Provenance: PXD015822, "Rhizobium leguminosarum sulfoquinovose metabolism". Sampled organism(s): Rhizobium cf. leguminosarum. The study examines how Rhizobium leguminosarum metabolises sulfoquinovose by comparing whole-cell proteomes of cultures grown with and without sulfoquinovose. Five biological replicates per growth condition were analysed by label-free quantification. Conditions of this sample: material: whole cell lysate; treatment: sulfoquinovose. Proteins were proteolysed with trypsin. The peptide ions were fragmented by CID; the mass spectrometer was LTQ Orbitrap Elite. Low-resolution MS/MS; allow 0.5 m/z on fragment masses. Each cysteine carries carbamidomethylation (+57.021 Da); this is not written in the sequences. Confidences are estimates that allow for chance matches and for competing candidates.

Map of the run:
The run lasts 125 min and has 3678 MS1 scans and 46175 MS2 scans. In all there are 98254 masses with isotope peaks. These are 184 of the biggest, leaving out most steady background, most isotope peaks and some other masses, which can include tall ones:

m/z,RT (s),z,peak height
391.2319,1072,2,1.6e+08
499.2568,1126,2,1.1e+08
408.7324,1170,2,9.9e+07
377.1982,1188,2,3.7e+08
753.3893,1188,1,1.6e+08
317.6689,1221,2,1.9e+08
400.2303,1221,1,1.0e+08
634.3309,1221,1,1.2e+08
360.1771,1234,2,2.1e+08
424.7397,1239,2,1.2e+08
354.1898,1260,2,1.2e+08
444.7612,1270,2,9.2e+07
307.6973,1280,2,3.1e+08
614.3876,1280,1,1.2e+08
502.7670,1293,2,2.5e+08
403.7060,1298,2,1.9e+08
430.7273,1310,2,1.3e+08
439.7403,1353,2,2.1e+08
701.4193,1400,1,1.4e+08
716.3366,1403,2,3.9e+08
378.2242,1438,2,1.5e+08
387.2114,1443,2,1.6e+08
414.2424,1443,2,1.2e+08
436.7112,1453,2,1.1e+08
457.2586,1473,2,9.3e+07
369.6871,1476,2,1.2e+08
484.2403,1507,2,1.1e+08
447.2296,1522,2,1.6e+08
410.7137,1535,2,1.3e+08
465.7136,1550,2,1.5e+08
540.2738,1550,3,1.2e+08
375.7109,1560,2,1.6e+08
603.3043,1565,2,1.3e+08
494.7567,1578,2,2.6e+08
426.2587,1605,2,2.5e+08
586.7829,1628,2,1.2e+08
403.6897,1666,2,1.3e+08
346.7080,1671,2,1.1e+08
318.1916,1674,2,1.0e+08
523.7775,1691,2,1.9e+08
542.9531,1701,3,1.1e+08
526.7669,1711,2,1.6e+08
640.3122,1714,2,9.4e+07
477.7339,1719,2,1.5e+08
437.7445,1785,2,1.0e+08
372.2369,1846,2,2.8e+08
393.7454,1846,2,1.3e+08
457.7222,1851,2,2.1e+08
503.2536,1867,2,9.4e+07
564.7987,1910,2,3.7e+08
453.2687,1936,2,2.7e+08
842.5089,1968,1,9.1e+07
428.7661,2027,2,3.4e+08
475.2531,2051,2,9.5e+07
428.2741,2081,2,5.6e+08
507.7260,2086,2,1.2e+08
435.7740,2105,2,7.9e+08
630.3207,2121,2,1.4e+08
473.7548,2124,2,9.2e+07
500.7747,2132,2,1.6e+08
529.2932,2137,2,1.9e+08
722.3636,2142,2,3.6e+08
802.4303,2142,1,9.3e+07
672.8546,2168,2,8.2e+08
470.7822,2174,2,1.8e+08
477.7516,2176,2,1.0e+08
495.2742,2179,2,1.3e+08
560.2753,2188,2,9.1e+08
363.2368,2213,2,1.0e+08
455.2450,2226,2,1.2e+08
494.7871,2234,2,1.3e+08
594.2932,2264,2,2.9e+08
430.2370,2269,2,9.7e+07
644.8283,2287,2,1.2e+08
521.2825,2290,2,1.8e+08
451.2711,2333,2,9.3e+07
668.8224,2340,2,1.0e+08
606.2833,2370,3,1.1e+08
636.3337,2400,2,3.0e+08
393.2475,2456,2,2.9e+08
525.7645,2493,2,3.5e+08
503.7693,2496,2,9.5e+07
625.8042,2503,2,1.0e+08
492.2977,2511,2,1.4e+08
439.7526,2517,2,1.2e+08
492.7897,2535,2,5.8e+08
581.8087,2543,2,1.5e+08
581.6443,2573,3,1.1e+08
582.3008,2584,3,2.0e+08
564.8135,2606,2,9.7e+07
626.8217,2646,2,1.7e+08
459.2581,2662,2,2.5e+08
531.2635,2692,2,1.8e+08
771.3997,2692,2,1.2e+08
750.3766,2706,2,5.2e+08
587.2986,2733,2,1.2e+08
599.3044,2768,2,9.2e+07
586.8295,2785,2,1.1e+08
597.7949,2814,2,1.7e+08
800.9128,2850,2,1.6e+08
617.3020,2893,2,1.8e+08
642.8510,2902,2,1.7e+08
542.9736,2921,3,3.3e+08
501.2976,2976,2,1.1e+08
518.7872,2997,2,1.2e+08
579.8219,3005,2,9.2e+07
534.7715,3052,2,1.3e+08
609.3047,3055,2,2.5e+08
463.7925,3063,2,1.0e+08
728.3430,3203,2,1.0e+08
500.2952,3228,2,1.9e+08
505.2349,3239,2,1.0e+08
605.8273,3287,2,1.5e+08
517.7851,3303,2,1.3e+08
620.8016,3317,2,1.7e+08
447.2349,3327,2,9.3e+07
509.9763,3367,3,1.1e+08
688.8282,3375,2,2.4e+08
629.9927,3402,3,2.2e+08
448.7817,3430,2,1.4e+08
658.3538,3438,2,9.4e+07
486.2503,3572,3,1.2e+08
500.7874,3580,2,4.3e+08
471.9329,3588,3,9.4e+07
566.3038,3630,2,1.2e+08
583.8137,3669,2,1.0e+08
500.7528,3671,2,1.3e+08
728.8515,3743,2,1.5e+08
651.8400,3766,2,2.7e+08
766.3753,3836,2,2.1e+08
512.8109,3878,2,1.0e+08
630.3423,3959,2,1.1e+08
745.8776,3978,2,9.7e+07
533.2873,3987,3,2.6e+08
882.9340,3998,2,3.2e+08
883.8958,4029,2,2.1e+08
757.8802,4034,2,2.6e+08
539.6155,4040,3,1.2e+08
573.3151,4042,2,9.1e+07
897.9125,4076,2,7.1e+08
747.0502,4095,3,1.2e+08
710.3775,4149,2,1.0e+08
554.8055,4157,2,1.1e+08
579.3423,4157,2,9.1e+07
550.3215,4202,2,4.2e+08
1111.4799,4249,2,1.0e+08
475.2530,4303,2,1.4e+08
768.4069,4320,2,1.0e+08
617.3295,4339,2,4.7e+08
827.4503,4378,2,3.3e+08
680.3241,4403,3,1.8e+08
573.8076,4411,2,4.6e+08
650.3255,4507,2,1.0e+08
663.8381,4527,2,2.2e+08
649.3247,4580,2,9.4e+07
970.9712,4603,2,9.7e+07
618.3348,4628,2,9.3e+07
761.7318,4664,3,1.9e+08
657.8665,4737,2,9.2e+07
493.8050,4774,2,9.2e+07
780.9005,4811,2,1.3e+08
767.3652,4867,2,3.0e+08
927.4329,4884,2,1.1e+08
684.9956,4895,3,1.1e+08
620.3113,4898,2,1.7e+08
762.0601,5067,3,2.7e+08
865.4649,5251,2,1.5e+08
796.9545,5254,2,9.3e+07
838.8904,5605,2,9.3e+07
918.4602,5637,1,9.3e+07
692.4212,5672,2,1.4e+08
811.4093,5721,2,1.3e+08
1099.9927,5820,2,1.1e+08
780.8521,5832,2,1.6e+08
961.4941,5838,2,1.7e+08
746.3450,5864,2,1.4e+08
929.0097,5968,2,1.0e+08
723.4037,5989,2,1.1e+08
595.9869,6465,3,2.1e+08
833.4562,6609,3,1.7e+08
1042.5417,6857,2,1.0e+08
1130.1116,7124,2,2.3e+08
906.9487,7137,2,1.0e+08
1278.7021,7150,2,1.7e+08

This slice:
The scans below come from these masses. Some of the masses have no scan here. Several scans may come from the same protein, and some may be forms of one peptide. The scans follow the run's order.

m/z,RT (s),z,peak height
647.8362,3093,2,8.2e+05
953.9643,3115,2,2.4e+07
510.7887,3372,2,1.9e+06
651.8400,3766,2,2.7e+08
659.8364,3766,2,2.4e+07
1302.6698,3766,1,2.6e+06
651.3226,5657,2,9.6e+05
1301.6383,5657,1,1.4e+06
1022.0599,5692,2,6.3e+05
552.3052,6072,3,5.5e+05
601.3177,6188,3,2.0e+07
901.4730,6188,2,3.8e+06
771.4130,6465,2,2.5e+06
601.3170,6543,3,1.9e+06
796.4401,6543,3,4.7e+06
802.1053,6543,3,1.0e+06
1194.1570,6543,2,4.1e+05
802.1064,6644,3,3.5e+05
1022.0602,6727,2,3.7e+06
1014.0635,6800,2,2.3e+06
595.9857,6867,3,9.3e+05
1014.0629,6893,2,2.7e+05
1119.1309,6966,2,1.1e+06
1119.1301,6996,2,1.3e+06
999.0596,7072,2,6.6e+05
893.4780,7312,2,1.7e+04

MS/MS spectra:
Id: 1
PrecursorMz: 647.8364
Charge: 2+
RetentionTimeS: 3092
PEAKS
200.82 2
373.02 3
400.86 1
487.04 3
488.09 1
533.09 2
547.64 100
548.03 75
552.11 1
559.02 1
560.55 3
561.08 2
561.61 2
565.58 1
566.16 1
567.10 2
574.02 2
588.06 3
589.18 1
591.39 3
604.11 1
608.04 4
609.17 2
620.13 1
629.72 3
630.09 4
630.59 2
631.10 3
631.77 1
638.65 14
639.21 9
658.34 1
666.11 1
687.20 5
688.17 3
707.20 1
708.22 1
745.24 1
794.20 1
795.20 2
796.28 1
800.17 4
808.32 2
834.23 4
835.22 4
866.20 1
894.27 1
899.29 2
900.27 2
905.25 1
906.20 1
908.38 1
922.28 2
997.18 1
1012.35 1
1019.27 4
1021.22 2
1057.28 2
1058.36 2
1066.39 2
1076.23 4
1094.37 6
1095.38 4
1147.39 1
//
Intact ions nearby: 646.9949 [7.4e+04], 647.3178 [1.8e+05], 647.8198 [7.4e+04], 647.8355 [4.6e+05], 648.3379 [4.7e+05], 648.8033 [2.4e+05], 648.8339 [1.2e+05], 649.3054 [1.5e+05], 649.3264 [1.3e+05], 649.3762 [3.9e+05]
Putative peptide: LSPYFVTNPEK
Confidence: confident, 99%
Lower-ranked matches: nothing close
Protein: Chaperonin GroEL (groEL, B5ZRD6, Rhizobium leguminosarum)
Matched peaks:
* 373.02 = y3
* 487.04 = y4
* 547.64 = y9++
* 588.06 = y5
* 589.18 = y5 isotope
* 608.04 = b5
* 609.17 = b5 isotope
* 638.65 = precursor-H2O++
* 687.20 = y6
* 688.17 = y6 isotope
* 808.32 = b7
* 834.23 = y7
* 1019.27 = b9
* 1094.37 = y9
* 1095.38 = y9 isotope

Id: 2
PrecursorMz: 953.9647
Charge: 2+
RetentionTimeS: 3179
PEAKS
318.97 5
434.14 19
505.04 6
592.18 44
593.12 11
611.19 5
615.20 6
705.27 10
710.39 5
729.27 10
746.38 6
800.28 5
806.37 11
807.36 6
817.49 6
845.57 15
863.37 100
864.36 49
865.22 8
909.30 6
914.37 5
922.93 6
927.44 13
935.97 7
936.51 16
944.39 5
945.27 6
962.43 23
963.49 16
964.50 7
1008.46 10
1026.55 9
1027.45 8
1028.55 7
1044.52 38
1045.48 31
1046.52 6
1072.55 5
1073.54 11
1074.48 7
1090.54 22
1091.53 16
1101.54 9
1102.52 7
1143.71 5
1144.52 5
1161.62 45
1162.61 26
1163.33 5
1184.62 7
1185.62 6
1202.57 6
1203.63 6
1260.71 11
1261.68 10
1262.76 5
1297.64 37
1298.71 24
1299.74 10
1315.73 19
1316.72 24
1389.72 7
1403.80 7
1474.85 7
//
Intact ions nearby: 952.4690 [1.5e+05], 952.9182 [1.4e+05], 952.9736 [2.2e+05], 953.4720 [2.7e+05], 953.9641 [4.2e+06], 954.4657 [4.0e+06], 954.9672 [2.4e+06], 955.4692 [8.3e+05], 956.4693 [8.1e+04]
Putative peptide: ISTSEEVAQVGTISAN(+0.98)GDK
Confidence: fairly confident, 95%
Lower-ranked matches: nothing close
Protein: Chaperonin GroEL (groEL, B5ZRD6, Rhizobium leguminosarum)
Matched peaks:
* 434.14 = y4
* 592.18 = y6
* 593.12 = y6 isotope
* 705.27 = y7
* 746.38 = b7
* 806.37 = y8
* 807.36 = y8 isotope
* 817.49 = b8
* 863.37 = y9
* 864.36 = y9 isotope
* 927.44 = b9-H2O
* 944.39 = y10-H2O
* 962.43 = y10
* 963.49 = y10 isotope
* 1026.55 = b10-H2O
* 1044.52 = b10
* 1045.48 = b10 isotope
* 1072.55 = y11-H2O
* 1073.54 = y11-NH3 or a11
* 1090.54 = y11
* 1091.53 = y11 isotope
* 1101.54 = b11
* 1102.52 = b11 isotope
* 1161.62 = y12
* 1162.61 = y12 isotope
* 1184.62 = b12-H2O
* 1202.57 = b12
* 1260.71 = y13
* 1261.68 = y13 isotope
* 1297.64 = b13-H2O
* 1298.71 = b13-H2O isotope
* 1315.73 = b13
* 1389.72 = y14

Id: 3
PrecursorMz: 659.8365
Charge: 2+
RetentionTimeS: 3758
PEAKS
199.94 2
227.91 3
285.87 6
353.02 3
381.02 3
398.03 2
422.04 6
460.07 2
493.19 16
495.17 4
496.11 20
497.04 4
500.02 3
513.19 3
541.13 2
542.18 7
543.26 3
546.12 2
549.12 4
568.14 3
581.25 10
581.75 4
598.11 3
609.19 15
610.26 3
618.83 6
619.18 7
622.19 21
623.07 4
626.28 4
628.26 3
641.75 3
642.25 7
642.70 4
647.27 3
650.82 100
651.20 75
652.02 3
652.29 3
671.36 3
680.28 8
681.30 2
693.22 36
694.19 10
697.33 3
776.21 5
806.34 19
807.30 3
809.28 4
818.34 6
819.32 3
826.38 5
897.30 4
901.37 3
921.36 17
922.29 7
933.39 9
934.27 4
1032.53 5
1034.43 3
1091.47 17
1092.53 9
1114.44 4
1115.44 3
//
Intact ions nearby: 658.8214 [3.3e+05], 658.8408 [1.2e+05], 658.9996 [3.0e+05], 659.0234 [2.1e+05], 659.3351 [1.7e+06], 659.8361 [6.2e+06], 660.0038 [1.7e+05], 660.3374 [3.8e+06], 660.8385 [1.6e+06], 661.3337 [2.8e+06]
Putative peptide: QVGLDIAEAM(+15.99)QK
Confidence: confident, 99%
Lower-ranked matches: nothing close
Protein: Chaperonin GroEL (groEL, B5ZRD6, Rhizobium leguminosarum)
Matched peaks:
* 493.19 = y4
* 495.17 = b5-H2O
* 496.11 = b5-NH3
* 497.04 = b5-NH3 isotope
* 513.19 = b5
* 609.19 = b6-NH3
* 610.26 = b6-NH3 isotope
* 622.19 = y5
* 623.07 = y5 isotope
* 626.28 = b6
* 650.82 = precursor-H2O++
* 680.28 = b7-NH3
* 681.30 = b7-NH3 isotope
* 693.22 = y6
* 694.19 = y6 isotope
* 697.33 = b7
* 806.34 = y7
* 807.30 = y7 isotope
* 809.28 = b8-NH3
* 826.38 = b8
* 921.36 = y8
* 922.29 = y8 isotope
* 1034.43 = y9
* 1091.47 = y10
* 1092.53 = y10 isotope

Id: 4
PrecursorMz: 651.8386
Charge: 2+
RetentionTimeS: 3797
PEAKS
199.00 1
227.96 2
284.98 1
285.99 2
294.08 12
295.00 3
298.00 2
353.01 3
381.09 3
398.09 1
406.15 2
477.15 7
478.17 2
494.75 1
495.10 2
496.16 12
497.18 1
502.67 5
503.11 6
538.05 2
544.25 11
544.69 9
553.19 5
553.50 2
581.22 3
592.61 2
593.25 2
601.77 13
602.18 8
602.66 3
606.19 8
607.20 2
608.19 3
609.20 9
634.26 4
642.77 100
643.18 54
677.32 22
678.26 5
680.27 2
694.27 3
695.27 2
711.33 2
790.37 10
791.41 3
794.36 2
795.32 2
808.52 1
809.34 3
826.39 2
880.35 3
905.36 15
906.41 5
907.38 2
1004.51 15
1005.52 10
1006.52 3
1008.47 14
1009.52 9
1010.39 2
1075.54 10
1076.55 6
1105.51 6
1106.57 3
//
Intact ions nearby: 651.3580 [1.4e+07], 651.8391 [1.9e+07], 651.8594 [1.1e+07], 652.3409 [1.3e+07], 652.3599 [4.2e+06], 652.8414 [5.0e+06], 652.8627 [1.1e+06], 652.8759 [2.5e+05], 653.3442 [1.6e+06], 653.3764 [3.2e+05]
Compared with scan 3, the neutral mass is about 16.00 Da lighter. Recurring here: that scan's b8. Shifted by that mass: that scan's y4 to 477.15, y5 to 606.19, y6 to 677.32, y7 to 790.37, y8 to 905.36.
Putative peptide: QVGLDIAEAMQK
Confidence: confident, 99%
Lower-ranked matches: nothing close
Protein: Chaperonin GroEL (groEL, B5ZRD6, Rhizobium leguminosarum)
Matched peaks:
* 381.09 = b4-NH3
* 406.15 = y3
* 477.15 = y4
* 478.17 = y4 isotope
* 495.10 = b5-H2O
* 496.16 = b5-NH3
* 497.18 = b5-NH3 isotope
* 606.19 = y5
* 607.20 = y5 isotope
* 608.19 = b6-H2O
* 609.20 = b6-NH3
* 642.77 = precursor-H2O++
* 677.32 = y6
* 678.26 = y6 isotope
* 680.27 = b7-NH3
* 790.37 = y7
* 791.41 = y7 isotope
* 809.34 = b8-NH3
* 826.39 = b8
* 880.35 = b9-NH3
* 905.36 = y8
* 906.41 = y8 isotope
* 1075.54 = y10
* 1076.55 = y10 isotope

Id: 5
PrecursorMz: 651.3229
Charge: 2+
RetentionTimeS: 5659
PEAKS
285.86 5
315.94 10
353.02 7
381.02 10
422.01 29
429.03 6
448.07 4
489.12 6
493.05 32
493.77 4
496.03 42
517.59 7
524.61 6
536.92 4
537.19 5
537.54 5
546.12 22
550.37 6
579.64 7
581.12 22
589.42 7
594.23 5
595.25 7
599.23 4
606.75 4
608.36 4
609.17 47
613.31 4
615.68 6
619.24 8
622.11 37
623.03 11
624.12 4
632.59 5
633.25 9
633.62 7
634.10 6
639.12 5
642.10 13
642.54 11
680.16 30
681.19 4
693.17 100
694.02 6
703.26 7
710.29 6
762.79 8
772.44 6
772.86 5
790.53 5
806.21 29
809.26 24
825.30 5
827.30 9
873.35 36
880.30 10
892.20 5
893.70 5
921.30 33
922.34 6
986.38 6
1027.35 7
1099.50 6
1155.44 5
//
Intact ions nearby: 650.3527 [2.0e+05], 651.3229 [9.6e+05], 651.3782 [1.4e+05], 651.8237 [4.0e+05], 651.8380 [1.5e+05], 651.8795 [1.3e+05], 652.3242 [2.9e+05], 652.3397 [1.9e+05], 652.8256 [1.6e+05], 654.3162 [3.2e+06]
Compared with scan 3, this peptide measures about 17.03 Da lighter. Recurring here: scan 3's y4, y5, y6, y7 and y8. Shifted by that mass: scan 3's b5 to 496.03, b6 to 609.17, b7 to 680.16, b8 to 809.26.
Putative peptide: (-17.03)-QVGLDIAEAM(+15.99)QK
Confidence: confident, 99%
Lower-ranked matches: nothing close
Protein: Chaperonin GroEL (groEL, B5ZRD6, Rhizobium leguminosarum)
Matched peaks:
* 353.02 = a4
* 381.02 = b4
* 422.01 = y3
* 493.05 = y4
* 496.03 = b5
* 517.59 = y9++
* 546.12 = y10++
* 581.12 = a6
* 609.17 = b6
* 622.11 = y5
* 623.03 = y5 isotope
* 642.10 = precursor-H2O++
* 680.16 = b7
* 681.19 = b7 isotope
* 693.17 = y6
* 694.02 = y6 isotope
* 806.21 = y7
* 809.26 = b8
* 880.30 = b9
* 921.30 = y8
* 922.34 = y8 isotope
* 1027.35 = b10
* 1155.44 = b11

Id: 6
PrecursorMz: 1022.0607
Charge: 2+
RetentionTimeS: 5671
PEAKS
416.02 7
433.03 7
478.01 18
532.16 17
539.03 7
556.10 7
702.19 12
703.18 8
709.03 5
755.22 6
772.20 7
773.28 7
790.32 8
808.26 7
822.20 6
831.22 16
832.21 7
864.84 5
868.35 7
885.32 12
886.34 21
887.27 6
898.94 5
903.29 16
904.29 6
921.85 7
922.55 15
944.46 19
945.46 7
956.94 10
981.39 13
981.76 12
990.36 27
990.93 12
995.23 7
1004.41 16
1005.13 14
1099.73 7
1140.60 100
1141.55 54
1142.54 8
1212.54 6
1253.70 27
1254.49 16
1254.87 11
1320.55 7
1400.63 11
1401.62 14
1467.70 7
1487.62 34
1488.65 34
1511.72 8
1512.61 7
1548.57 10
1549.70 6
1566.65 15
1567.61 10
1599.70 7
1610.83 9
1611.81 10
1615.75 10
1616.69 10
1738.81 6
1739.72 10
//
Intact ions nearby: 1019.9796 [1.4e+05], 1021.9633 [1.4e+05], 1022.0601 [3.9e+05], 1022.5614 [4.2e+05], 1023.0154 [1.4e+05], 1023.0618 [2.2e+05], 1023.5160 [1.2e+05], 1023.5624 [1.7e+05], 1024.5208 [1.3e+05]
Putative peptide: LSNLQSM(+15.99)LPVLEAVVQTGK
Confidence: confident, 99%
Lower-ranked matches: nothing close
Protein: Chaperonin GroEL (groEL, B5ZRD6, Rhizobium leguminosarum)
Matched peaks:
* 416.02 = y4-NH3
* 433.03 = y4
* 532.16 = y5
* 539.03 = b5-NH3
* 556.10 = b5
* 702.19 = y7
* 772.20 = b7-H2O
* 790.32 = b7
* 808.26 = y15++
* 831.22 = y8
* 832.21 = y8 isotope
* 864.84 = y16++
* 885.32 = b8-H2O
* 886.34 = b8-NH3
* 887.27 = b8-NH3 isotope
* 903.29 = b8
* 904.29 = b8 isotope
* 921.85 = y17++
* 944.46 = y9
* 945.46 = y9 isotope
* 1140.60 = y11
* 1141.55 = y11 isotope
* 1212.54 = b11
* 1253.70 = y12
* 1400.63 = y13
* 1487.62 = y14
* 1488.65 = y14 isotope
* 1511.72 = b14
* 1512.61 = b14 isotope
* 1610.83 = b15
* 1611.81 = b15 isotope
* 1615.75 = y15
* 1616.69 = y15 isotope
* 1738.81 = b16

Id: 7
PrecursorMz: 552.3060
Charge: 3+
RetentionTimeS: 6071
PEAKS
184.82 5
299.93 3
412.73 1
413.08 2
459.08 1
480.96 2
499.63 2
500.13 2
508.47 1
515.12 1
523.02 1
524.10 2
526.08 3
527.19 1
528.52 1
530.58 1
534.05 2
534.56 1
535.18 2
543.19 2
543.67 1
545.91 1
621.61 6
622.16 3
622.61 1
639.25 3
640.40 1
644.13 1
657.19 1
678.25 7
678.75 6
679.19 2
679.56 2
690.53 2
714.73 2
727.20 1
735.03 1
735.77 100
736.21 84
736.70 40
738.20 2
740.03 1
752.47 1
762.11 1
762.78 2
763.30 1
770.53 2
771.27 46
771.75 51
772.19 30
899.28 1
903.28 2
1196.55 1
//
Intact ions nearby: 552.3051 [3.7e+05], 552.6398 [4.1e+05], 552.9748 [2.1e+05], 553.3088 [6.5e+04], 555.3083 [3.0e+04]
Putative peptide: IADLEDVFILLHEK
Confidence: confident, 99%
Lower-ranked matches: nothing close
Protein: Chaperonin GroEL (groEL, B5ZRD6, Rhizobium leguminosarum)
Matched peaks:
* 299.93 = b3
* 524.10 = b5-H2O
* 526.08 = y4
* 527.19 = y4 isotope
* 639.25 = y5
* 640.40 = y5 isotope
* 678.25 = y11++
* 690.53 = b12++
* 735.77 = y12++
* 771.75 = y13++
* 903.28 = b8

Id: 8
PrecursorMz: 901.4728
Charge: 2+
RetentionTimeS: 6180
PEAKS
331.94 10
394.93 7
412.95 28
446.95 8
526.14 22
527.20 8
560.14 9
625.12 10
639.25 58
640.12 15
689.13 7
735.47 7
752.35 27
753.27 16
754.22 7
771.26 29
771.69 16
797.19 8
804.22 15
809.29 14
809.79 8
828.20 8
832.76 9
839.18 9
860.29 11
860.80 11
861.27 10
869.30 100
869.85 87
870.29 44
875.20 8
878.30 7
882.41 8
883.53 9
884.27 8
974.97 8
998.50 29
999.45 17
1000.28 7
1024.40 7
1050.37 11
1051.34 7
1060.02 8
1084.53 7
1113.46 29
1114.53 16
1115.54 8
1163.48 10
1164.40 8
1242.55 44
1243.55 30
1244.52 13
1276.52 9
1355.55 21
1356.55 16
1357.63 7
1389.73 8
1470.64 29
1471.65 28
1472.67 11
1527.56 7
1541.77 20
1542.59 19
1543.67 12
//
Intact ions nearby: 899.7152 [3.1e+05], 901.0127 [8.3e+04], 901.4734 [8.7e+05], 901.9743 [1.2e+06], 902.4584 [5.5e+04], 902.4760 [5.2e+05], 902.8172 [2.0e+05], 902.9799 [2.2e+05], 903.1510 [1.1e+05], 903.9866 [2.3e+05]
Compared with scan 7, the neutral mass is about 147.03 Da heavier. Recurring here: scan 7's y4, y5 and y13++. Moved by the same mass: scan 7's b3 to 446.95 (b4 here), b8 to 1050.37 (b9 here).
Putative peptide: M(+15.99)IADLEDVFILLHEK
Confidence: confident, 99%
Lower-ranked matches: nothing close
Protein: Chaperonin GroEL (groEL, B5ZRD6, Rhizobium leguminosarum)
Matched peaks:
* 331.94 = b3
* 394.93 = y3-H2O
* 412.95 = y3
* 446.95 = b4
* 526.14 = y4
* 527.20 = y4 isotope
* 560.14 = b5
* 639.25 = y5
* 640.12 = y5 isotope
* 689.13 = b6
* 752.35 = y6
* 753.27 = y6 isotope
* 771.26 = y13++
* 804.22 = b7
* 882.41 = y7-NH3
* 998.50 = y8
* 999.45 = y8 isotope
* 1050.37 = b9
* 1051.34 = b9 isotope
* 1113.46 = y9
* 1114.53 = y9 isotope
* 1163.48 = b10
* 1164.40 = b10 isotope
* 1242.55 = y10
* 1243.55 = y10 isotope
* 1276.52 = b11
* 1355.55 = y11
* 1356.55 = y11 isotope
* 1389.73 = b12
* 1470.64 = y12
* 1471.65 = y12 isotope
* 1541.77 = y13
* 1542.59 = y13 isotope

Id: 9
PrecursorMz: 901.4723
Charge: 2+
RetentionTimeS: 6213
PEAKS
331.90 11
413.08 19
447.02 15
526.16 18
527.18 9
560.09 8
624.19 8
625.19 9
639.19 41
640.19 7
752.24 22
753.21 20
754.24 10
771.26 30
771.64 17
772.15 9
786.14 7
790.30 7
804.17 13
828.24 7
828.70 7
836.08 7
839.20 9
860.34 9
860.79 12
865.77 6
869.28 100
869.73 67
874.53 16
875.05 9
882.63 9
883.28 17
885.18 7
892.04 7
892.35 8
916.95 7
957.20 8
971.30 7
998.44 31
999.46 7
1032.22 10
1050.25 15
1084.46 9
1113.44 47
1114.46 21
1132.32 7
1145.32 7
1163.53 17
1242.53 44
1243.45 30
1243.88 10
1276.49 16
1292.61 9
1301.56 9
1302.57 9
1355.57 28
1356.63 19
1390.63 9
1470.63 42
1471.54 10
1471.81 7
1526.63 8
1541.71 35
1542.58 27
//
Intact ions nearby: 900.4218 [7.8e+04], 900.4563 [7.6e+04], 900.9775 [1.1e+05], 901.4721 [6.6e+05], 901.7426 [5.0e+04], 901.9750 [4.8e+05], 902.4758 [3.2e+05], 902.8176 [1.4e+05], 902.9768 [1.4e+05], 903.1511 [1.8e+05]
The same precursor as scan 8. Shared peaks include that scan's y6, y8, y9, y10, y11, y12, y13 and y13++.
Putative peptide: M(+15.99)IADLEDVFILLHEK
Confidence: confident, 99%
Lower-ranked matches: nothing close
Protein: Chaperonin GroEL (groEL, B5ZRD6, Rhizobium leguminosarum)
Matched peaks:
* 331.90 = b3
* 413.08 = y3
* 447.02 = b4
* 526.16 = y4
* 560.09 = b5
* 639.19 = y5
* 640.19 = y5 isotope
* 752.24 = y6
* 771.26 = y13++
* 786.14 = b7-H2O
* 804.17 = b7
* 885.18 = b8-H2O
* 892.35 = precursor-H2O++
* 998.44 = y8
* 999.46 = y8 isotope
* 1050.25 = b9
* 1113.44 = y9
* 1114.46 = y9 isotope
* 1145.32 = b10-H2O
* 1163.53 = b10
* 1242.53 = y10
* 1243.45 = y10 isotope
* 1276.49 = b11
* 1355.57 = y11
* 1356.63 = y11 isotope
* 1470.63 = y12
* 1471.54 = y12 isotope
* 1526.63 = b13
* 1541.71 = y13
* 1542.58 = y13 isotope

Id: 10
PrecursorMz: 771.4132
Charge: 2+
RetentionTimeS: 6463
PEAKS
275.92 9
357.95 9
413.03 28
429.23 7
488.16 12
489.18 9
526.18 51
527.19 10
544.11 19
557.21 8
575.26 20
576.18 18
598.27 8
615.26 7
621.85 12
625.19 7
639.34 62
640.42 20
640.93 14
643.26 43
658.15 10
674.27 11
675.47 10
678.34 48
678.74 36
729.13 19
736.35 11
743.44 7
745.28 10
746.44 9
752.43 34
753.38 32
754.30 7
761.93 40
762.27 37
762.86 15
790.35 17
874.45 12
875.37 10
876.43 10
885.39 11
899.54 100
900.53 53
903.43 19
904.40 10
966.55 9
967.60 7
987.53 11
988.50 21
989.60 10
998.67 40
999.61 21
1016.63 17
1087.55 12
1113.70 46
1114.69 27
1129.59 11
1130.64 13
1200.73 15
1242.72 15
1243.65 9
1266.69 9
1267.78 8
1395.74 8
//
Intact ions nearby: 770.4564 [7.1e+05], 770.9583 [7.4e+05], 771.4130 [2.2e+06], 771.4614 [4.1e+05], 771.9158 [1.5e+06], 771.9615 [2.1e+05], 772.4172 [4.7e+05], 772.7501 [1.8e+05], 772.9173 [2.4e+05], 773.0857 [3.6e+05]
Relative to scan 7, this peptide measures about 113.08 Da lighter. The peaks in common include that scan's y4, y5 and y11++. Moved by the same mass: scan 7's b8 to 790.35 (b7 here).
Putative peptide: ADLEDVFILLHEK
Confidence: confident, 99%
Lower-ranked matches: nothing close
Protein: Chaperonin GroEL (groEL, B5ZRD6, Rhizobium leguminosarum)
Matched peaks:
* 275.92 = y2
* 413.03 = y3
* 429.23 = b4
* 526.18 = y4
* 527.19 = y4 isotope
* 544.11 = b5
* 557.21 = y9++
* 615.26 = a6
* 621.85 = y10++
* 625.19 = b6-H2O
* 639.34 = y5
* 640.42 = y5 isotope
* 643.26 = b6
* 678.34 = y11++
* 752.43 = y6
* 761.93 = precursor-H2O++
* 790.35 = b7
* 885.39 = b8-H2O
* 899.54 = y7
* 900.53 = y7 isotope
* 903.43 = b8
* 904.40 = b8 isotope
* 998.67 = y8
* 999.61 = y8 isotope
* 1016.63 = b9
* 1113.70 = y9
* 1114.69 = y9 isotope
* 1129.59 = b10
* 1242.72 = y10
* 1243.65 = y10 isotope
* 1266.69 = b11
* 1267.78 = b11 isotope
* 1395.74 = b12

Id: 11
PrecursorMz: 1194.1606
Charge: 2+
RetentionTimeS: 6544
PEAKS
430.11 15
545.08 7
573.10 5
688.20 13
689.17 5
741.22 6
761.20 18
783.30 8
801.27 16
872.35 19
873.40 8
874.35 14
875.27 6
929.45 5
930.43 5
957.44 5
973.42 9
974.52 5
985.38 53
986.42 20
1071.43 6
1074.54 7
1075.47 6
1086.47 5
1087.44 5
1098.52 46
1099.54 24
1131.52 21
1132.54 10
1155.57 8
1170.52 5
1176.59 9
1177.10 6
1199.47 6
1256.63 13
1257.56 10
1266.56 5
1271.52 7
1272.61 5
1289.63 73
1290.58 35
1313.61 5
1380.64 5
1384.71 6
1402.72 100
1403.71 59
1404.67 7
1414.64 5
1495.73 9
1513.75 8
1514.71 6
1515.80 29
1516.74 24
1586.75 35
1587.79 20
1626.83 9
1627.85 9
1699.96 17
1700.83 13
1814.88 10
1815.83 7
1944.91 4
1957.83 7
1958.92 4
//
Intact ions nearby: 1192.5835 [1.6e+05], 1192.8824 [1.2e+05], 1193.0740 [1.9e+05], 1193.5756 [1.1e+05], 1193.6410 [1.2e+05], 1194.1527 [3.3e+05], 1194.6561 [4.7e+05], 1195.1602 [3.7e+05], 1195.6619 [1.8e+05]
Putative peptide: KAMLEDIAILTGGTVISEDLGIK
Confidence: confident, 99%
Lower-ranked matches: nothing close
Protein: Chaperonin GroEL (groEL, B5ZRD6, Rhizobium leguminosarum)
Matched peaks:
* 430.11 = y4
* 573.10 = b5
* 688.20 = b6
* 689.17 = b6 isotope
* 761.20 = y7
* 783.30 = b7-H2O
* 801.27 = b7
* 872.35 = b8
* 873.40 = b8 isotope
* 874.35 = y8
* 875.27 = y8 isotope
* 957.44 = a9
* 973.42 = y9
* 974.52 = y9 isotope
* 985.38 = b9
* 986.42 = b9 isotope
* 1074.54 = y10
* 1075.47 = y10 isotope
* 1098.52 = b10
* 1099.54 = b10 isotope
* 1131.52 = y11
* 1132.54 = y11 isotope
* 1170.52 = y12-H2O
* 1199.47 = b11
* 1256.63 = b12
* 1257.56 = b12 isotope
* 1271.52 = y13-H2O
* 1289.63 = y13
* 1290.58 = y13 isotope
* 1313.61 = b13
* 1384.71 = y14-H2O
* 1402.72 = y14
* 1403.71 = y14 isotope
* 1414.64 = b14
* 1495.73 = b15-H2O
* 1513.75 = b15
* 1514.71 = b15 isotope
* 1515.80 = y15
* 1516.74 = y15 isotope
* 1586.75 = y16
* 1587.79 = y16 isotope
* 1626.83 = b16
* 1627.85 = b16 isotope
* 1699.96 = y17
* 1700.83 = y17 isotope
* 1814.88 = y18
* 1815.83 = y18 isotope
* 1957.83 = b19
* 1958.92 = b19 isotope

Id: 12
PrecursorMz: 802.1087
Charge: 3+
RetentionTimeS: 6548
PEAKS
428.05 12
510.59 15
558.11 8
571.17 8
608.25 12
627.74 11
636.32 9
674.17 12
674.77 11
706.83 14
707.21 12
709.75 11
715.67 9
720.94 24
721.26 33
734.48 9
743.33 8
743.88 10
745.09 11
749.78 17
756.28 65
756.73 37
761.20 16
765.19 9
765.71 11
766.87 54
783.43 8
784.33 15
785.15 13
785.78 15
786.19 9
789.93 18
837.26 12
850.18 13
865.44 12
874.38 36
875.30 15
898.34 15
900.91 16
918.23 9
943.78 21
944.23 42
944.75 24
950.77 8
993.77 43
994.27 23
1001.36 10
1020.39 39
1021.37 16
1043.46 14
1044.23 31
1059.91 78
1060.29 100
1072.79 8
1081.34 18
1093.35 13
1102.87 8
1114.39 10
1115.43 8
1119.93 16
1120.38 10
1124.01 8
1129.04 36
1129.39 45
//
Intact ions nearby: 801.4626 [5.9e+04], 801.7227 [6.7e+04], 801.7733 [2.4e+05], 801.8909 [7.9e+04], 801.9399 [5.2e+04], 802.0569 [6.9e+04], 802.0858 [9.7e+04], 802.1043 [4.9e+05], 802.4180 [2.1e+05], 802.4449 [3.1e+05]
Putative peptide: KAM(+15.99)LEDIAILTGGTVISEDLGIK isolated at M+1
Confidence: confident, 99%
Lower-ranked matches: nothing close
Protein: Chaperonin GroEL (groEL, B5ZRD6, Rhizobium leguminosarum)
Matched peaks:
* 571.17 = b5-H2O
* 608.25 = b11++
* 674.17 = y6
* 743.33 = y7-H2O
* 765.71 = b15++
* 865.44 = b17++
* 874.38 = y8
* 875.30 = y8 isotope
* 1001.36 = b9
* 1044.23 = b20++
* 1072.79 = b21++
* 1102.87 = y21++
* 1129.39 = b22++

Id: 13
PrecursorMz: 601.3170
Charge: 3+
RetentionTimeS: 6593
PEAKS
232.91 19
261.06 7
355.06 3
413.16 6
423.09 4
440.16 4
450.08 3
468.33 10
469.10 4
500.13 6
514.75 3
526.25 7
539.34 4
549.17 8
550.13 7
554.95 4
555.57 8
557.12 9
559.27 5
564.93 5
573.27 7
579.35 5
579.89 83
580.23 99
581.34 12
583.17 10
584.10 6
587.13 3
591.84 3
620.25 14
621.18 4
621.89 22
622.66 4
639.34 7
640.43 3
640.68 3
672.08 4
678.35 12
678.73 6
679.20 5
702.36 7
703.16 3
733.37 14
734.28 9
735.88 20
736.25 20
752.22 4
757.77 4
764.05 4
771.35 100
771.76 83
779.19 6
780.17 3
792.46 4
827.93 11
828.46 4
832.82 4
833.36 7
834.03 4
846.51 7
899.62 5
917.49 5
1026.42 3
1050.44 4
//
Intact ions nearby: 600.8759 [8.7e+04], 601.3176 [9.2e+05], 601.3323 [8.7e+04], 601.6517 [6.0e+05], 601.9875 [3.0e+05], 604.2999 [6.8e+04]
Same neutral mass as scan 9, in a different charge state, but 6 min later. Recurring here: scan 9's b9, y3, y4, y5 and y13++.
Putative peptide: M(+15.99)IADLEDVFILLHEK
Confidence: confident, 99%
Lower-ranked matches: nothing close
Protein: Chaperonin GroEL (groEL, B5ZRD6, Rhizobium leguminosarum)
Matched peaks:
* 261.06 = b2
* 413.16 = y3
* 526.25 = y4
* 557.12 = y9++
* 621.89 = y10++
* 639.34 = y5
* 640.43 = y5 isotope
* 678.35 = y11++
* 736.25 = y12++
* 764.05 = b13++
* 771.35 = y13++
* 827.93 = y14++
* 899.62 = y7
* 1050.44 = b9

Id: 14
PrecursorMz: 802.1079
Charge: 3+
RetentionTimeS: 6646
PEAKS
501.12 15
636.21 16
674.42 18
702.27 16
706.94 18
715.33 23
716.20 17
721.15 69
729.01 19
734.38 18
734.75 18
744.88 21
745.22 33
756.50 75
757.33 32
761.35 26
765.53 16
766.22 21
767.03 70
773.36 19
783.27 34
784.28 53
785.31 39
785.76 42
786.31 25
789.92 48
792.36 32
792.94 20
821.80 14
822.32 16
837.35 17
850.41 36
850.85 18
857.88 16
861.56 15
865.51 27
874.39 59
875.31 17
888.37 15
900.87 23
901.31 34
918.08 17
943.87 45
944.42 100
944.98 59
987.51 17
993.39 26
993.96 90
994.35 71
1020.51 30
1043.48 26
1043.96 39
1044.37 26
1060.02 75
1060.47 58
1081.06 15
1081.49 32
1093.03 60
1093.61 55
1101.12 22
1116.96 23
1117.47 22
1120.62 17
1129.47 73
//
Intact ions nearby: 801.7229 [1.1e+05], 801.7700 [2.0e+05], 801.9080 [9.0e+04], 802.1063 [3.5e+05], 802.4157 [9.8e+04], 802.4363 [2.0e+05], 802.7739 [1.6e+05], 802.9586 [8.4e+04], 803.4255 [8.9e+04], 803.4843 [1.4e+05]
Putative peptide: KAM(+15.99)LEDIAILTGGTVISEDLGIK isolated at M+1
Confidence: fairly confident, 90%
Lower-ranked matches: nothing close
Protein: Chaperonin GroEL (groEL, B5ZRD6, Rhizobium leguminosarum)
Matched peaks:
* 674.42 = y6
* 702.27 = y14++
* 761.35 = y7
* 765.53 = b15++
* 822.32 = b16++
* 850.41 = y17++
* 865.51 = b17++
* 874.39 = y8
* 875.31 = y8 isotope
* 888.37 = b8
* 987.51 = b19++
* 1043.96 = b20++
* 1129.47 = b22++

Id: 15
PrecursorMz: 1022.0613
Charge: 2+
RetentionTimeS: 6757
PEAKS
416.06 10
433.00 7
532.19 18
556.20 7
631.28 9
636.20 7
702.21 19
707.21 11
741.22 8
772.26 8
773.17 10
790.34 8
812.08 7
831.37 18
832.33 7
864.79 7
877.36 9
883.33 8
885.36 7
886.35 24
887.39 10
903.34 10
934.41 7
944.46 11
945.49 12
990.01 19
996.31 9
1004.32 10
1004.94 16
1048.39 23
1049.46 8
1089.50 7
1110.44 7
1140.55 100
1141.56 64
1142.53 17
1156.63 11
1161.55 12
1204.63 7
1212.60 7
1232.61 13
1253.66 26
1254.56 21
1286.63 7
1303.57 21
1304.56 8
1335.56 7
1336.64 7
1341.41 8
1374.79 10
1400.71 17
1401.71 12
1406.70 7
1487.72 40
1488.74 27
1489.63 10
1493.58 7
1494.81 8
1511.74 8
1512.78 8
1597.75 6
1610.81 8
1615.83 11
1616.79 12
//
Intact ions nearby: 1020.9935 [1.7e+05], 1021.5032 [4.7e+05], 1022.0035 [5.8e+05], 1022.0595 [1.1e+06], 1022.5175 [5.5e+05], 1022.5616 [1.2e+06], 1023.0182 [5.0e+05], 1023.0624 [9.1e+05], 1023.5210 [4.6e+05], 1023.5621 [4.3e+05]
Same precursor as scan 6, but 18 min later. The peaks in common include that scan's y7, y8, y9, y11, y12, y13, y14 and y15.
Putative peptide: LSNLQSM(+15.99)LPVLEAVVQTGK
Confidence: confident, 99%
Lower-ranked matches: nothing close
Protein: Chaperonin GroEL (groEL, B5ZRD6, Rhizobium leguminosarum)
Matched peaks:
* 416.06 = y4-NH3
* 532.19 = y5
* 556.20 = b5
* 631.28 = y6
* 702.21 = y7
* 772.26 = b7-H2O
* 773.17 = b7-NH3
* 790.34 = b7
* 831.37 = y8
* 832.33 = y8 isotope
* 885.36 = b8-H2O
* 886.35 = b8-NH3
* 887.39 = b8-NH3 isotope
* 903.34 = b8
* 944.46 = y9
* 1140.55 = y11
* 1141.56 = y11 isotope
* 1212.60 = b11
* 1253.66 = y12
* 1254.56 = y12 isotope
* 1400.71 = y13
* 1401.71 = y13 isotope
* 1487.72 = y14
* 1488.74 = y14 isotope
* 1493.58 = b14-H2O
* 1494.81 = b14-NH3
* 1511.74 = b14
* 1512.78 = b14 isotope
* 1597.75 = y15-H2O
* 1610.81 = b15
* 1615.83 = y15
* 1616.79 = y15 isotope

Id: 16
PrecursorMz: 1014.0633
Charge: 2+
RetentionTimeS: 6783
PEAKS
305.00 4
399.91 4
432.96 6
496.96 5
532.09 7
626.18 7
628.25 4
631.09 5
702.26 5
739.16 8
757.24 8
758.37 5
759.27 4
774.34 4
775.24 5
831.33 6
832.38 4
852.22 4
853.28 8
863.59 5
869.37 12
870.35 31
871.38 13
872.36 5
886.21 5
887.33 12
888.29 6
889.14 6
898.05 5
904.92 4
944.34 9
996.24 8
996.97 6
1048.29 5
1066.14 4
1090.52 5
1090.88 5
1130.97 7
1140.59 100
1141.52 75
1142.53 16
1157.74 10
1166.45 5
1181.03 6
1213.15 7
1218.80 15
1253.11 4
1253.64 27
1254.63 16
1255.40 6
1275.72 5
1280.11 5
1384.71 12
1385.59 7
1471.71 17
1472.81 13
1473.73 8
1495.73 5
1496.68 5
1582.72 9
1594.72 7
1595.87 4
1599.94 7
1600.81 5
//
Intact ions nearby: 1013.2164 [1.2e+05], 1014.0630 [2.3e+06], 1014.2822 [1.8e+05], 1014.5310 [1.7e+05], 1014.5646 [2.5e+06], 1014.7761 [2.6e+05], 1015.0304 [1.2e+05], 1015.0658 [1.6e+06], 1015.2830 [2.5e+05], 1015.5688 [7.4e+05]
Relative to scan 6, the neutral mass is about 15.99 Da lighter. The peaks in common include that scan's y5, y7, y8, y9, y11 and y12. Moved by the same mass: that scan's b7 to 774.34, b8 to 887.33, b14 to 1495.73, b15 to 1594.72, y13 to 1384.71.
Putative peptide: LSNLQSMLPVLEAVVQTGK
Confidence: confident, 99%
Lower-ranked matches: nothing close
Protein: Chaperonin GroEL (groEL, B5ZRD6, Rhizobium leguminosarum)
Matched peaks:
* 305.00 = y3
* 532.09 = y5
* 626.18 = b6-NH3
* 702.26 = y7
* 757.24 = b7-NH3
* 774.34 = b7
* 831.33 = y8
* 832.38 = y8 isotope
* 869.37 = b8-H2O
* 870.35 = b8-NH3
* 871.38 = b8-NH3 isotope
* 887.33 = b8
* 888.29 = b8 isotope
* 944.34 = y9
* 1140.59 = y11
* 1141.52 = y11 isotope
* 1253.64 = y12
* 1254.63 = y12 isotope
* 1384.71 = y13
* 1385.59 = y13 isotope
* 1471.71 = y14
* 1472.81 = y14 isotope
* 1495.73 = b14
* 1496.68 = b14 isotope
* 1582.72 = y15-NH3
* 1594.72 = b15
* 1595.87 = b15 isotope

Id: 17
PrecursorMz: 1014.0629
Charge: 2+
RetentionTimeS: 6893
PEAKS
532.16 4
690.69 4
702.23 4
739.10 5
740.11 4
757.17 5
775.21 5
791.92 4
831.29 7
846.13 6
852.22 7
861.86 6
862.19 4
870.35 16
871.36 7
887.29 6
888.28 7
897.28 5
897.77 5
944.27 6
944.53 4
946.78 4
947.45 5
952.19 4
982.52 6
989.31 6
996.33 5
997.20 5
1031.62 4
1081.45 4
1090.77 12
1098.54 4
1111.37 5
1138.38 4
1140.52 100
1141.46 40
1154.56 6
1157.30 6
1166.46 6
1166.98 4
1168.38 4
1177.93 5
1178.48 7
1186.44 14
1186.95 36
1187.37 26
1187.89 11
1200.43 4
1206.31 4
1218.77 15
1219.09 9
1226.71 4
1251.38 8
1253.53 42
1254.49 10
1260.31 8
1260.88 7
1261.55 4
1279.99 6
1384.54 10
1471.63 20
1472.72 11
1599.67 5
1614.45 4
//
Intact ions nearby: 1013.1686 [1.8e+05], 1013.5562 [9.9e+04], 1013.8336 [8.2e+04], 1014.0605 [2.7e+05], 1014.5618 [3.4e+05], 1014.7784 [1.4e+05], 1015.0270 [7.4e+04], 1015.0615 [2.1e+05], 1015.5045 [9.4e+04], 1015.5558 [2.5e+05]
The same precursor as scan 16, but 2 min later. Recurring here: scan 16's b8, y5, y7, y8, y11, y12, y13 and y14.
Putative peptide: LSNLQSMLPVLEAVVQTGK
Confidence: confident, 99%
Lower-ranked matches: nothing close
Protein: Chaperonin GroEL (groEL, B5ZRD6, Rhizobium leguminosarum)
Matched peaks:
* 532.16 = y5
* 702.23 = y7
* 757.17 = b7-NH3
* 831.29 = y8
* 870.35 = b8-NH3
* 871.36 = b8-NH3 isotope
* 887.29 = b8
* 1140.52 = y11
* 1141.46 = y11 isotope
* 1178.48 = b11-H2O
* 1253.53 = y12
* 1254.49 = y12 isotope
* 1384.54 = y13
* 1471.63 = y14
* 1472.72 = y14 isotope
* 1599.67 = y15

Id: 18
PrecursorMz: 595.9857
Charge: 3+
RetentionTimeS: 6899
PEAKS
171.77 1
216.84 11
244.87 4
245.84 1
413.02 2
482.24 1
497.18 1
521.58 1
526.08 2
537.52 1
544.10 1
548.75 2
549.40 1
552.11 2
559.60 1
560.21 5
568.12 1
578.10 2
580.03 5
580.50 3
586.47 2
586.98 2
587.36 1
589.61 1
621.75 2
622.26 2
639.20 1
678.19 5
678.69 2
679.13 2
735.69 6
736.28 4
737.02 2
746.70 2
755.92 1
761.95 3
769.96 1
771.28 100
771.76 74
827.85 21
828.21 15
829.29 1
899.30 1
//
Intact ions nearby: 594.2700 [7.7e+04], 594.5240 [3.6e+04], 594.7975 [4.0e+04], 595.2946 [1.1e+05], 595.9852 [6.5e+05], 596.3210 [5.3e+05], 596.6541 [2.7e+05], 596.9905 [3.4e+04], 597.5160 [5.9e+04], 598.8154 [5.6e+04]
Against scan 13, this peptide measures about 15.99 Da lighter. Shared peaks include that scan's y13++ and y14++. Shifted by that mass: scan 13's b2 to 244.87.
Putative peptide: MIADLEDVFILLHEK
Confidence: confident, 99%
Lower-ranked matches: nothing close
Protein: Chaperonin GroEL (groEL, B5ZRD6, Rhizobium leguminosarum)
Matched peaks:
* 216.84 = a2
* 244.87 = b2
* 735.69 = y12++
* 746.70 = b13-H2O++
* 771.28 = y13++
* 827.85 = y14++

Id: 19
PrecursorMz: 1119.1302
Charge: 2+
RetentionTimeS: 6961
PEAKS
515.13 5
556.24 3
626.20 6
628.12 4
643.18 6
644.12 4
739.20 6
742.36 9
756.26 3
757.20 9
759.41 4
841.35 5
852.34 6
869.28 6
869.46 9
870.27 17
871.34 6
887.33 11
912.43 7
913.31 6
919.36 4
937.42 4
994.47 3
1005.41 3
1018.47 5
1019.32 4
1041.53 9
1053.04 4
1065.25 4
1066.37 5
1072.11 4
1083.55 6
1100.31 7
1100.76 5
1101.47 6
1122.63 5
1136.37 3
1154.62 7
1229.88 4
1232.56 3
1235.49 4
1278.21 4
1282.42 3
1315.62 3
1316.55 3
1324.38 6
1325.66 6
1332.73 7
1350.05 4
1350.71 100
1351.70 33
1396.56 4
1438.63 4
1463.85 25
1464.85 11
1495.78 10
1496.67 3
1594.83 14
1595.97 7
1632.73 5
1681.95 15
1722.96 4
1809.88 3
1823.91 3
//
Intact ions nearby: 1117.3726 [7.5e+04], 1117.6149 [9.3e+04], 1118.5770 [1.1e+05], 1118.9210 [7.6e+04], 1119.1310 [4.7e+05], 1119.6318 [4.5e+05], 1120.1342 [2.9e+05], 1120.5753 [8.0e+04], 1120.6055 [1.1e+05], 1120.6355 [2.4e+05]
Compared with scan 16, this peptide measures about 210.13 Da heavier. Shared peaks include that scan's b8 and b14. Shifted by that mass: that scan's y3 to 515.13 (y5 here), y5 to 742.36 (y7 here), y7 to 912.43 (y9 here), y8 to 1041.53 (y10 here), y9 to 1154.62 (y11 here).
Putative peptide: LSNLQSMLPVLEAVVQTGKPL
Confidence: confident, 99%
Lower-ranked matches: nothing close
Protein: Chaperonin GroEL (groEL, B5ZRD6, Rhizobium leguminosarum)
Matched peaks:
* 515.13 = y5
* 556.24 = b5
* 742.36 = y7
* 756.26 = b7-H2O
* 757.20 = b7-NH3
* 869.46 = b8-H2O
* 870.27 = b8-NH3
* 871.34 = b8-NH3 isotope
* 887.33 = b8
* 912.43 = y9
* 1041.53 = y10
* 1083.55 = b10
* 1154.62 = y11
* 1325.66 = b12
* 1332.73 = y13-H2O
* 1350.71 = y13
* 1351.70 = y13 isotope
* 1396.56 = b13
* 1463.85 = y14
* 1464.85 = y14 isotope
* 1495.78 = b14
* 1496.67 = b14 isotope
* 1594.83 = y15 or b15
* 1681.95 = y16
* 1722.96 = b16
* 1809.88 = y17
* 1823.91 = b17

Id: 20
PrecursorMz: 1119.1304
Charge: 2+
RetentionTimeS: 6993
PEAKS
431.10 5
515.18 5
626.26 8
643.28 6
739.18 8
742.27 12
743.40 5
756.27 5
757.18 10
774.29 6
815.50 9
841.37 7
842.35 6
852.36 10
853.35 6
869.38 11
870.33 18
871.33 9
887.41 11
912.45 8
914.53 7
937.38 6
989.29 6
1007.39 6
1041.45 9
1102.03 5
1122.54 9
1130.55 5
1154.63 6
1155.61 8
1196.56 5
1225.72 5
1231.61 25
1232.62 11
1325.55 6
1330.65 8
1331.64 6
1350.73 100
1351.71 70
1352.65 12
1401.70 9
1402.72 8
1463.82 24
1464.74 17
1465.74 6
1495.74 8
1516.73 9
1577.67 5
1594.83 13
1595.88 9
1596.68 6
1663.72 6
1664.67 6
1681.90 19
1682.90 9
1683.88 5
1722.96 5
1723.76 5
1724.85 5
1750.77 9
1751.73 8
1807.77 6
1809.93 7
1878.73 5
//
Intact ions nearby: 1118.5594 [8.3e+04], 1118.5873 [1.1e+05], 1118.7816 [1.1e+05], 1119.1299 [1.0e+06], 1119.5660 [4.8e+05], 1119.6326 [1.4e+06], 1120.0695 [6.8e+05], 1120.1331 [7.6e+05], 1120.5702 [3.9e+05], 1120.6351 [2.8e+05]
The same precursor as scan 19. Shared peaks include scan 19's y7, y9, y10, y11, y13, y14, y16 and y17.
Putative peptide: LSNLQSMLPVLEAVVQTGKPL
Confidence: confident, 99%
Lower-ranked matches: nothing close
Protein: Chaperonin GroEL (groEL, B5ZRD6, Rhizobium leguminosarum)
Matched peaks:
* 515.18 = y5
* 742.27 = y7
* 743.40 = y7 isotope
* 756.27 = b7-H2O
* 757.18 = b7-NH3
* 774.29 = b7
* 869.38 = b8-H2O
* 870.33 = b8-NH3
* 871.33 = b8-NH3 isotope
* 887.41 = b8
* 912.45 = y9
* 1041.45 = y10
* 1154.63 = y11
* 1196.56 = b11
* 1325.55 = b12
* 1350.73 = y13
* 1351.71 = y13 isotope
* 1463.82 = y14
* 1464.74 = y14 isotope
* 1495.74 = b14
* 1594.83 = y15 or b15
* 1681.90 = y16
* 1682.90 = y16 isotope
* 1722.96 = b16
* 1723.76 = b16 isotope
* 1809.93 = y17

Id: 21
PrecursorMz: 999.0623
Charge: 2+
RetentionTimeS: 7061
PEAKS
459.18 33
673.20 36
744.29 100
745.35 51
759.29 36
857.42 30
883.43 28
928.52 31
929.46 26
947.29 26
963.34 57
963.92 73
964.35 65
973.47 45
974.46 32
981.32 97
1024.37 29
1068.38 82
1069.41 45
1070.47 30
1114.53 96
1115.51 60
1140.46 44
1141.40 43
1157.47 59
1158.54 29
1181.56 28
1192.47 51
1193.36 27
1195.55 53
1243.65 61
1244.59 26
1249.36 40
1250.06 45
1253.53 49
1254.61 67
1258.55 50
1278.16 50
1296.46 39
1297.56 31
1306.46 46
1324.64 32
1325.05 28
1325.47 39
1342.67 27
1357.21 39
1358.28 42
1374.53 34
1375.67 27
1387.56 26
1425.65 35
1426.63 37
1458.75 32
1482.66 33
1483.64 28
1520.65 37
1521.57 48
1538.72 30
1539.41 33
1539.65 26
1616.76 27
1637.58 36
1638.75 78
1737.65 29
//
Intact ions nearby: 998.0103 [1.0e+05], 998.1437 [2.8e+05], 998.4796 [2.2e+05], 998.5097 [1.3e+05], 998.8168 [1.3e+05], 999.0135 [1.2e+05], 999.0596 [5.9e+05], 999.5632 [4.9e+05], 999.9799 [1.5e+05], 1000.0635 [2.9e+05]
Putative peptide: LIIAEDVEGEALATLVVNK
Confidence: confident, 99%
Lower-ranked matches: nothing close
Protein: Chaperonin GroEL (groEL, B5ZRD6, Rhizobium leguminosarum) (or a close relative)
Matched peaks:
* 459.18 = y4
* 673.20 = y6
* 744.29 = y7
* 745.35 = y7 isotope
* 857.42 = y8
* 883.43 = b8
* 928.52 = y9
* 1114.53 = y11
* 1115.51 = y11 isotope
* 1140.46 = b11
* 1243.65 = y12
* 1244.59 = y12 isotope
* 1253.53 = b12
* 1324.64 = b13
* 1342.67 = y13
* 1425.65 = b14
* 1426.63 = b14 isotope
* 1538.72 = b15

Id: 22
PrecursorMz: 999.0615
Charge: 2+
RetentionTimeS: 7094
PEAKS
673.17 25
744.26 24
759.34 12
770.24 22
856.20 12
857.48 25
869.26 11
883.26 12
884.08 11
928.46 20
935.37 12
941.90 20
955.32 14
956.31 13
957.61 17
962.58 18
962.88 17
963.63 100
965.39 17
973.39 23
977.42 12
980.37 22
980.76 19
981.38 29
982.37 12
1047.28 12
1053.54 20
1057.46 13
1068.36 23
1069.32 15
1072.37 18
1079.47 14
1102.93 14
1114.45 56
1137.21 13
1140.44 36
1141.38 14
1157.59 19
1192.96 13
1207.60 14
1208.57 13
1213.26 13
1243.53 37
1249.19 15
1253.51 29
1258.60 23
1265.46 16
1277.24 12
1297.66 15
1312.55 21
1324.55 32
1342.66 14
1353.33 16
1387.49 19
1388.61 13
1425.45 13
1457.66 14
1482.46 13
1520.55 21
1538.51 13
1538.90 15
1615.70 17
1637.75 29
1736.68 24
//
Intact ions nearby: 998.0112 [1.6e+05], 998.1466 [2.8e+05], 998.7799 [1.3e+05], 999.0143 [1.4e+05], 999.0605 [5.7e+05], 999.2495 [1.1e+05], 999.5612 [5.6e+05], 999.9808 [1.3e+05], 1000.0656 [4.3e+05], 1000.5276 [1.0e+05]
Same precursor as scan 21. The peaks in common include scan 21's b13, y6, y7, y8, y9, y11, y12 and y13.
Putative peptide: LIIAEDVEGEALATLVVNK
Confidence: confident, 99%
Lower-ranked matches: nothing close
Protein: Chaperonin GroEL (groEL, B5ZRD6, Rhizobium leguminosarum) (or a close relative)
Matched peaks:
* 673.17 = y6
* 744.26 = y7
* 857.48 = y8
* 883.26 = b8
* 928.46 = y9
* 1057.46 = y10
* 1114.45 = y11
* 1140.44 = b11
* 1141.38 = b11 isotope
* 1243.53 = y12
* 1253.51 = b12
* 1324.55 = b13
* 1342.66 = y13
* 1457.66 = y14
* 1637.75 = b16
* 1736.68 = b17

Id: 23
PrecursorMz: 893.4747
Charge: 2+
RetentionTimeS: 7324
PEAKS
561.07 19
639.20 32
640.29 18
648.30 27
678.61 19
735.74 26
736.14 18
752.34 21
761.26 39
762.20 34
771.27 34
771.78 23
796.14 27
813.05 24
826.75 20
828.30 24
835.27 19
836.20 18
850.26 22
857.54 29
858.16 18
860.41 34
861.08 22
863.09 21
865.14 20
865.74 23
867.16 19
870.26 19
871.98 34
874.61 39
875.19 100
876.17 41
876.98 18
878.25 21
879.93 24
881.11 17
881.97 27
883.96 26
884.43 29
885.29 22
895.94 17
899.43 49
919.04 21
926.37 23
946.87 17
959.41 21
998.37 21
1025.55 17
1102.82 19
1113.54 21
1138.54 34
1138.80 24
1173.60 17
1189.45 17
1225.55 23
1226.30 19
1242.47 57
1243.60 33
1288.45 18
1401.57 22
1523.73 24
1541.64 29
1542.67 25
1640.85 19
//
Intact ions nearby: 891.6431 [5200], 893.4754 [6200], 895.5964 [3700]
Compared with scan 13, this peptide measures about 15.99 Da lighter. Recurring here: scan 13's y5, y7 and y13++.
Putative peptide: MIADLEDVFILLHEK
Confidence: confident, 99%
Lower-ranked matches: nothing close
Protein: Chaperonin GroEL (groEL, B5ZRD6, Rhizobium leguminosarum)
Matched peaks:
* 639.20 = y5
* 735.74 = y12++
* 752.34 = y6
* 771.27 = y13++
* 884.43 = precursor-H2O++
* 899.43 = y7
* 998.37 = y8
* 1113.54 = y9
* 1225.55 = y10-NH3
* 1242.47 = y10
* 1243.60 = y10 isotope
* 1523.73 = y13-H2O
* 1541.64 = y13
* 1542.67 = y13 isotope

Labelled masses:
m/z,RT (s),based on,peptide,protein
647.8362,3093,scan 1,LSPYFVTNPEK,groEL
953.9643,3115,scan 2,ISTSEEVAQVGTISAN(+0.98)GDK,groEL
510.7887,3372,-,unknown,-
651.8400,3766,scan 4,QVGLDIAEAMQK,groEL
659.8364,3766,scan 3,QVGLDIAEAM(+15.99)QK,groEL
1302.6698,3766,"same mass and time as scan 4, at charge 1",QVGLDIAEAMQK,groEL
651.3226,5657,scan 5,(-17.03)-QVGLDIAEAM(+15.99)QK,groEL
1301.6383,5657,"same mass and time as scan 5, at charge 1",(-17.03)-QVGLDIAEAM(+15.99)QK,groEL
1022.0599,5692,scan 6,LSNLQSM(+15.99)LPVLEAVVQTGK,groEL
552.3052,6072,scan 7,IADLEDVFILLHEK,groEL
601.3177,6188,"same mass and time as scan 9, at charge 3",M(+15.99)IADLEDVFILLHEK,groEL
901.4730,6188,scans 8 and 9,M(+15.99)IADLEDVFILLHEK,groEL
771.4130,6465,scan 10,ADLEDVFILLHEK,groEL
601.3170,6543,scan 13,M(+15.99)IADLEDVFILLHEK,groEL
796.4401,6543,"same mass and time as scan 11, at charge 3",KAMLEDIAILTGGTVISEDLGIK,groEL
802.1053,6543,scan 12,KAM(+15.99)LEDIAILTGGTVISEDLGIK isolated at M+1,groEL
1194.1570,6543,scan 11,KAMLEDIAILTGGTVISEDLGIK,groEL
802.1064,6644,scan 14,KAM(+15.99)LEDIAILTGGTVISEDLGIK isolated at M+1,groEL
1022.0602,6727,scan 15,LSNLQSM(+15.99)LPVLEAVVQTGK,groEL
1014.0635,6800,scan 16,LSNLQSMLPVLEAVVQTGK,groEL
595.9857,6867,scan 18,MIADLEDVFILLHEK,groEL
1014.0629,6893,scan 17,LSNLQSMLPVLEAVVQTGK,groEL
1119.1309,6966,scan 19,LSNLQSMLPVLEAVVQTGKPL,groEL
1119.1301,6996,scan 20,LSNLQSMLPVLEAVVQTGKPL,groEL
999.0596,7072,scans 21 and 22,LIIAEDVEGEALATLVVNK,groEL (or a close relative)
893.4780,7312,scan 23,MIADLEDVFILLHEK,groEL

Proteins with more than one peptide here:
- Scans 1, 2, 3, 4, 5, 6, 7, 8, 9, 10, 11, 12, 13, 14, 15, 16, 17, 18, 19, 20, 21, 22 and 23: 10 peptides of Chaperonin GroEL (groEL, B5ZRD6, Rhizobium leguminosarum). These scans cover residues 138-168, 200-225, 227-266 and 286-308 of its 547 residues. 1 of the peptides could also come from a close relative.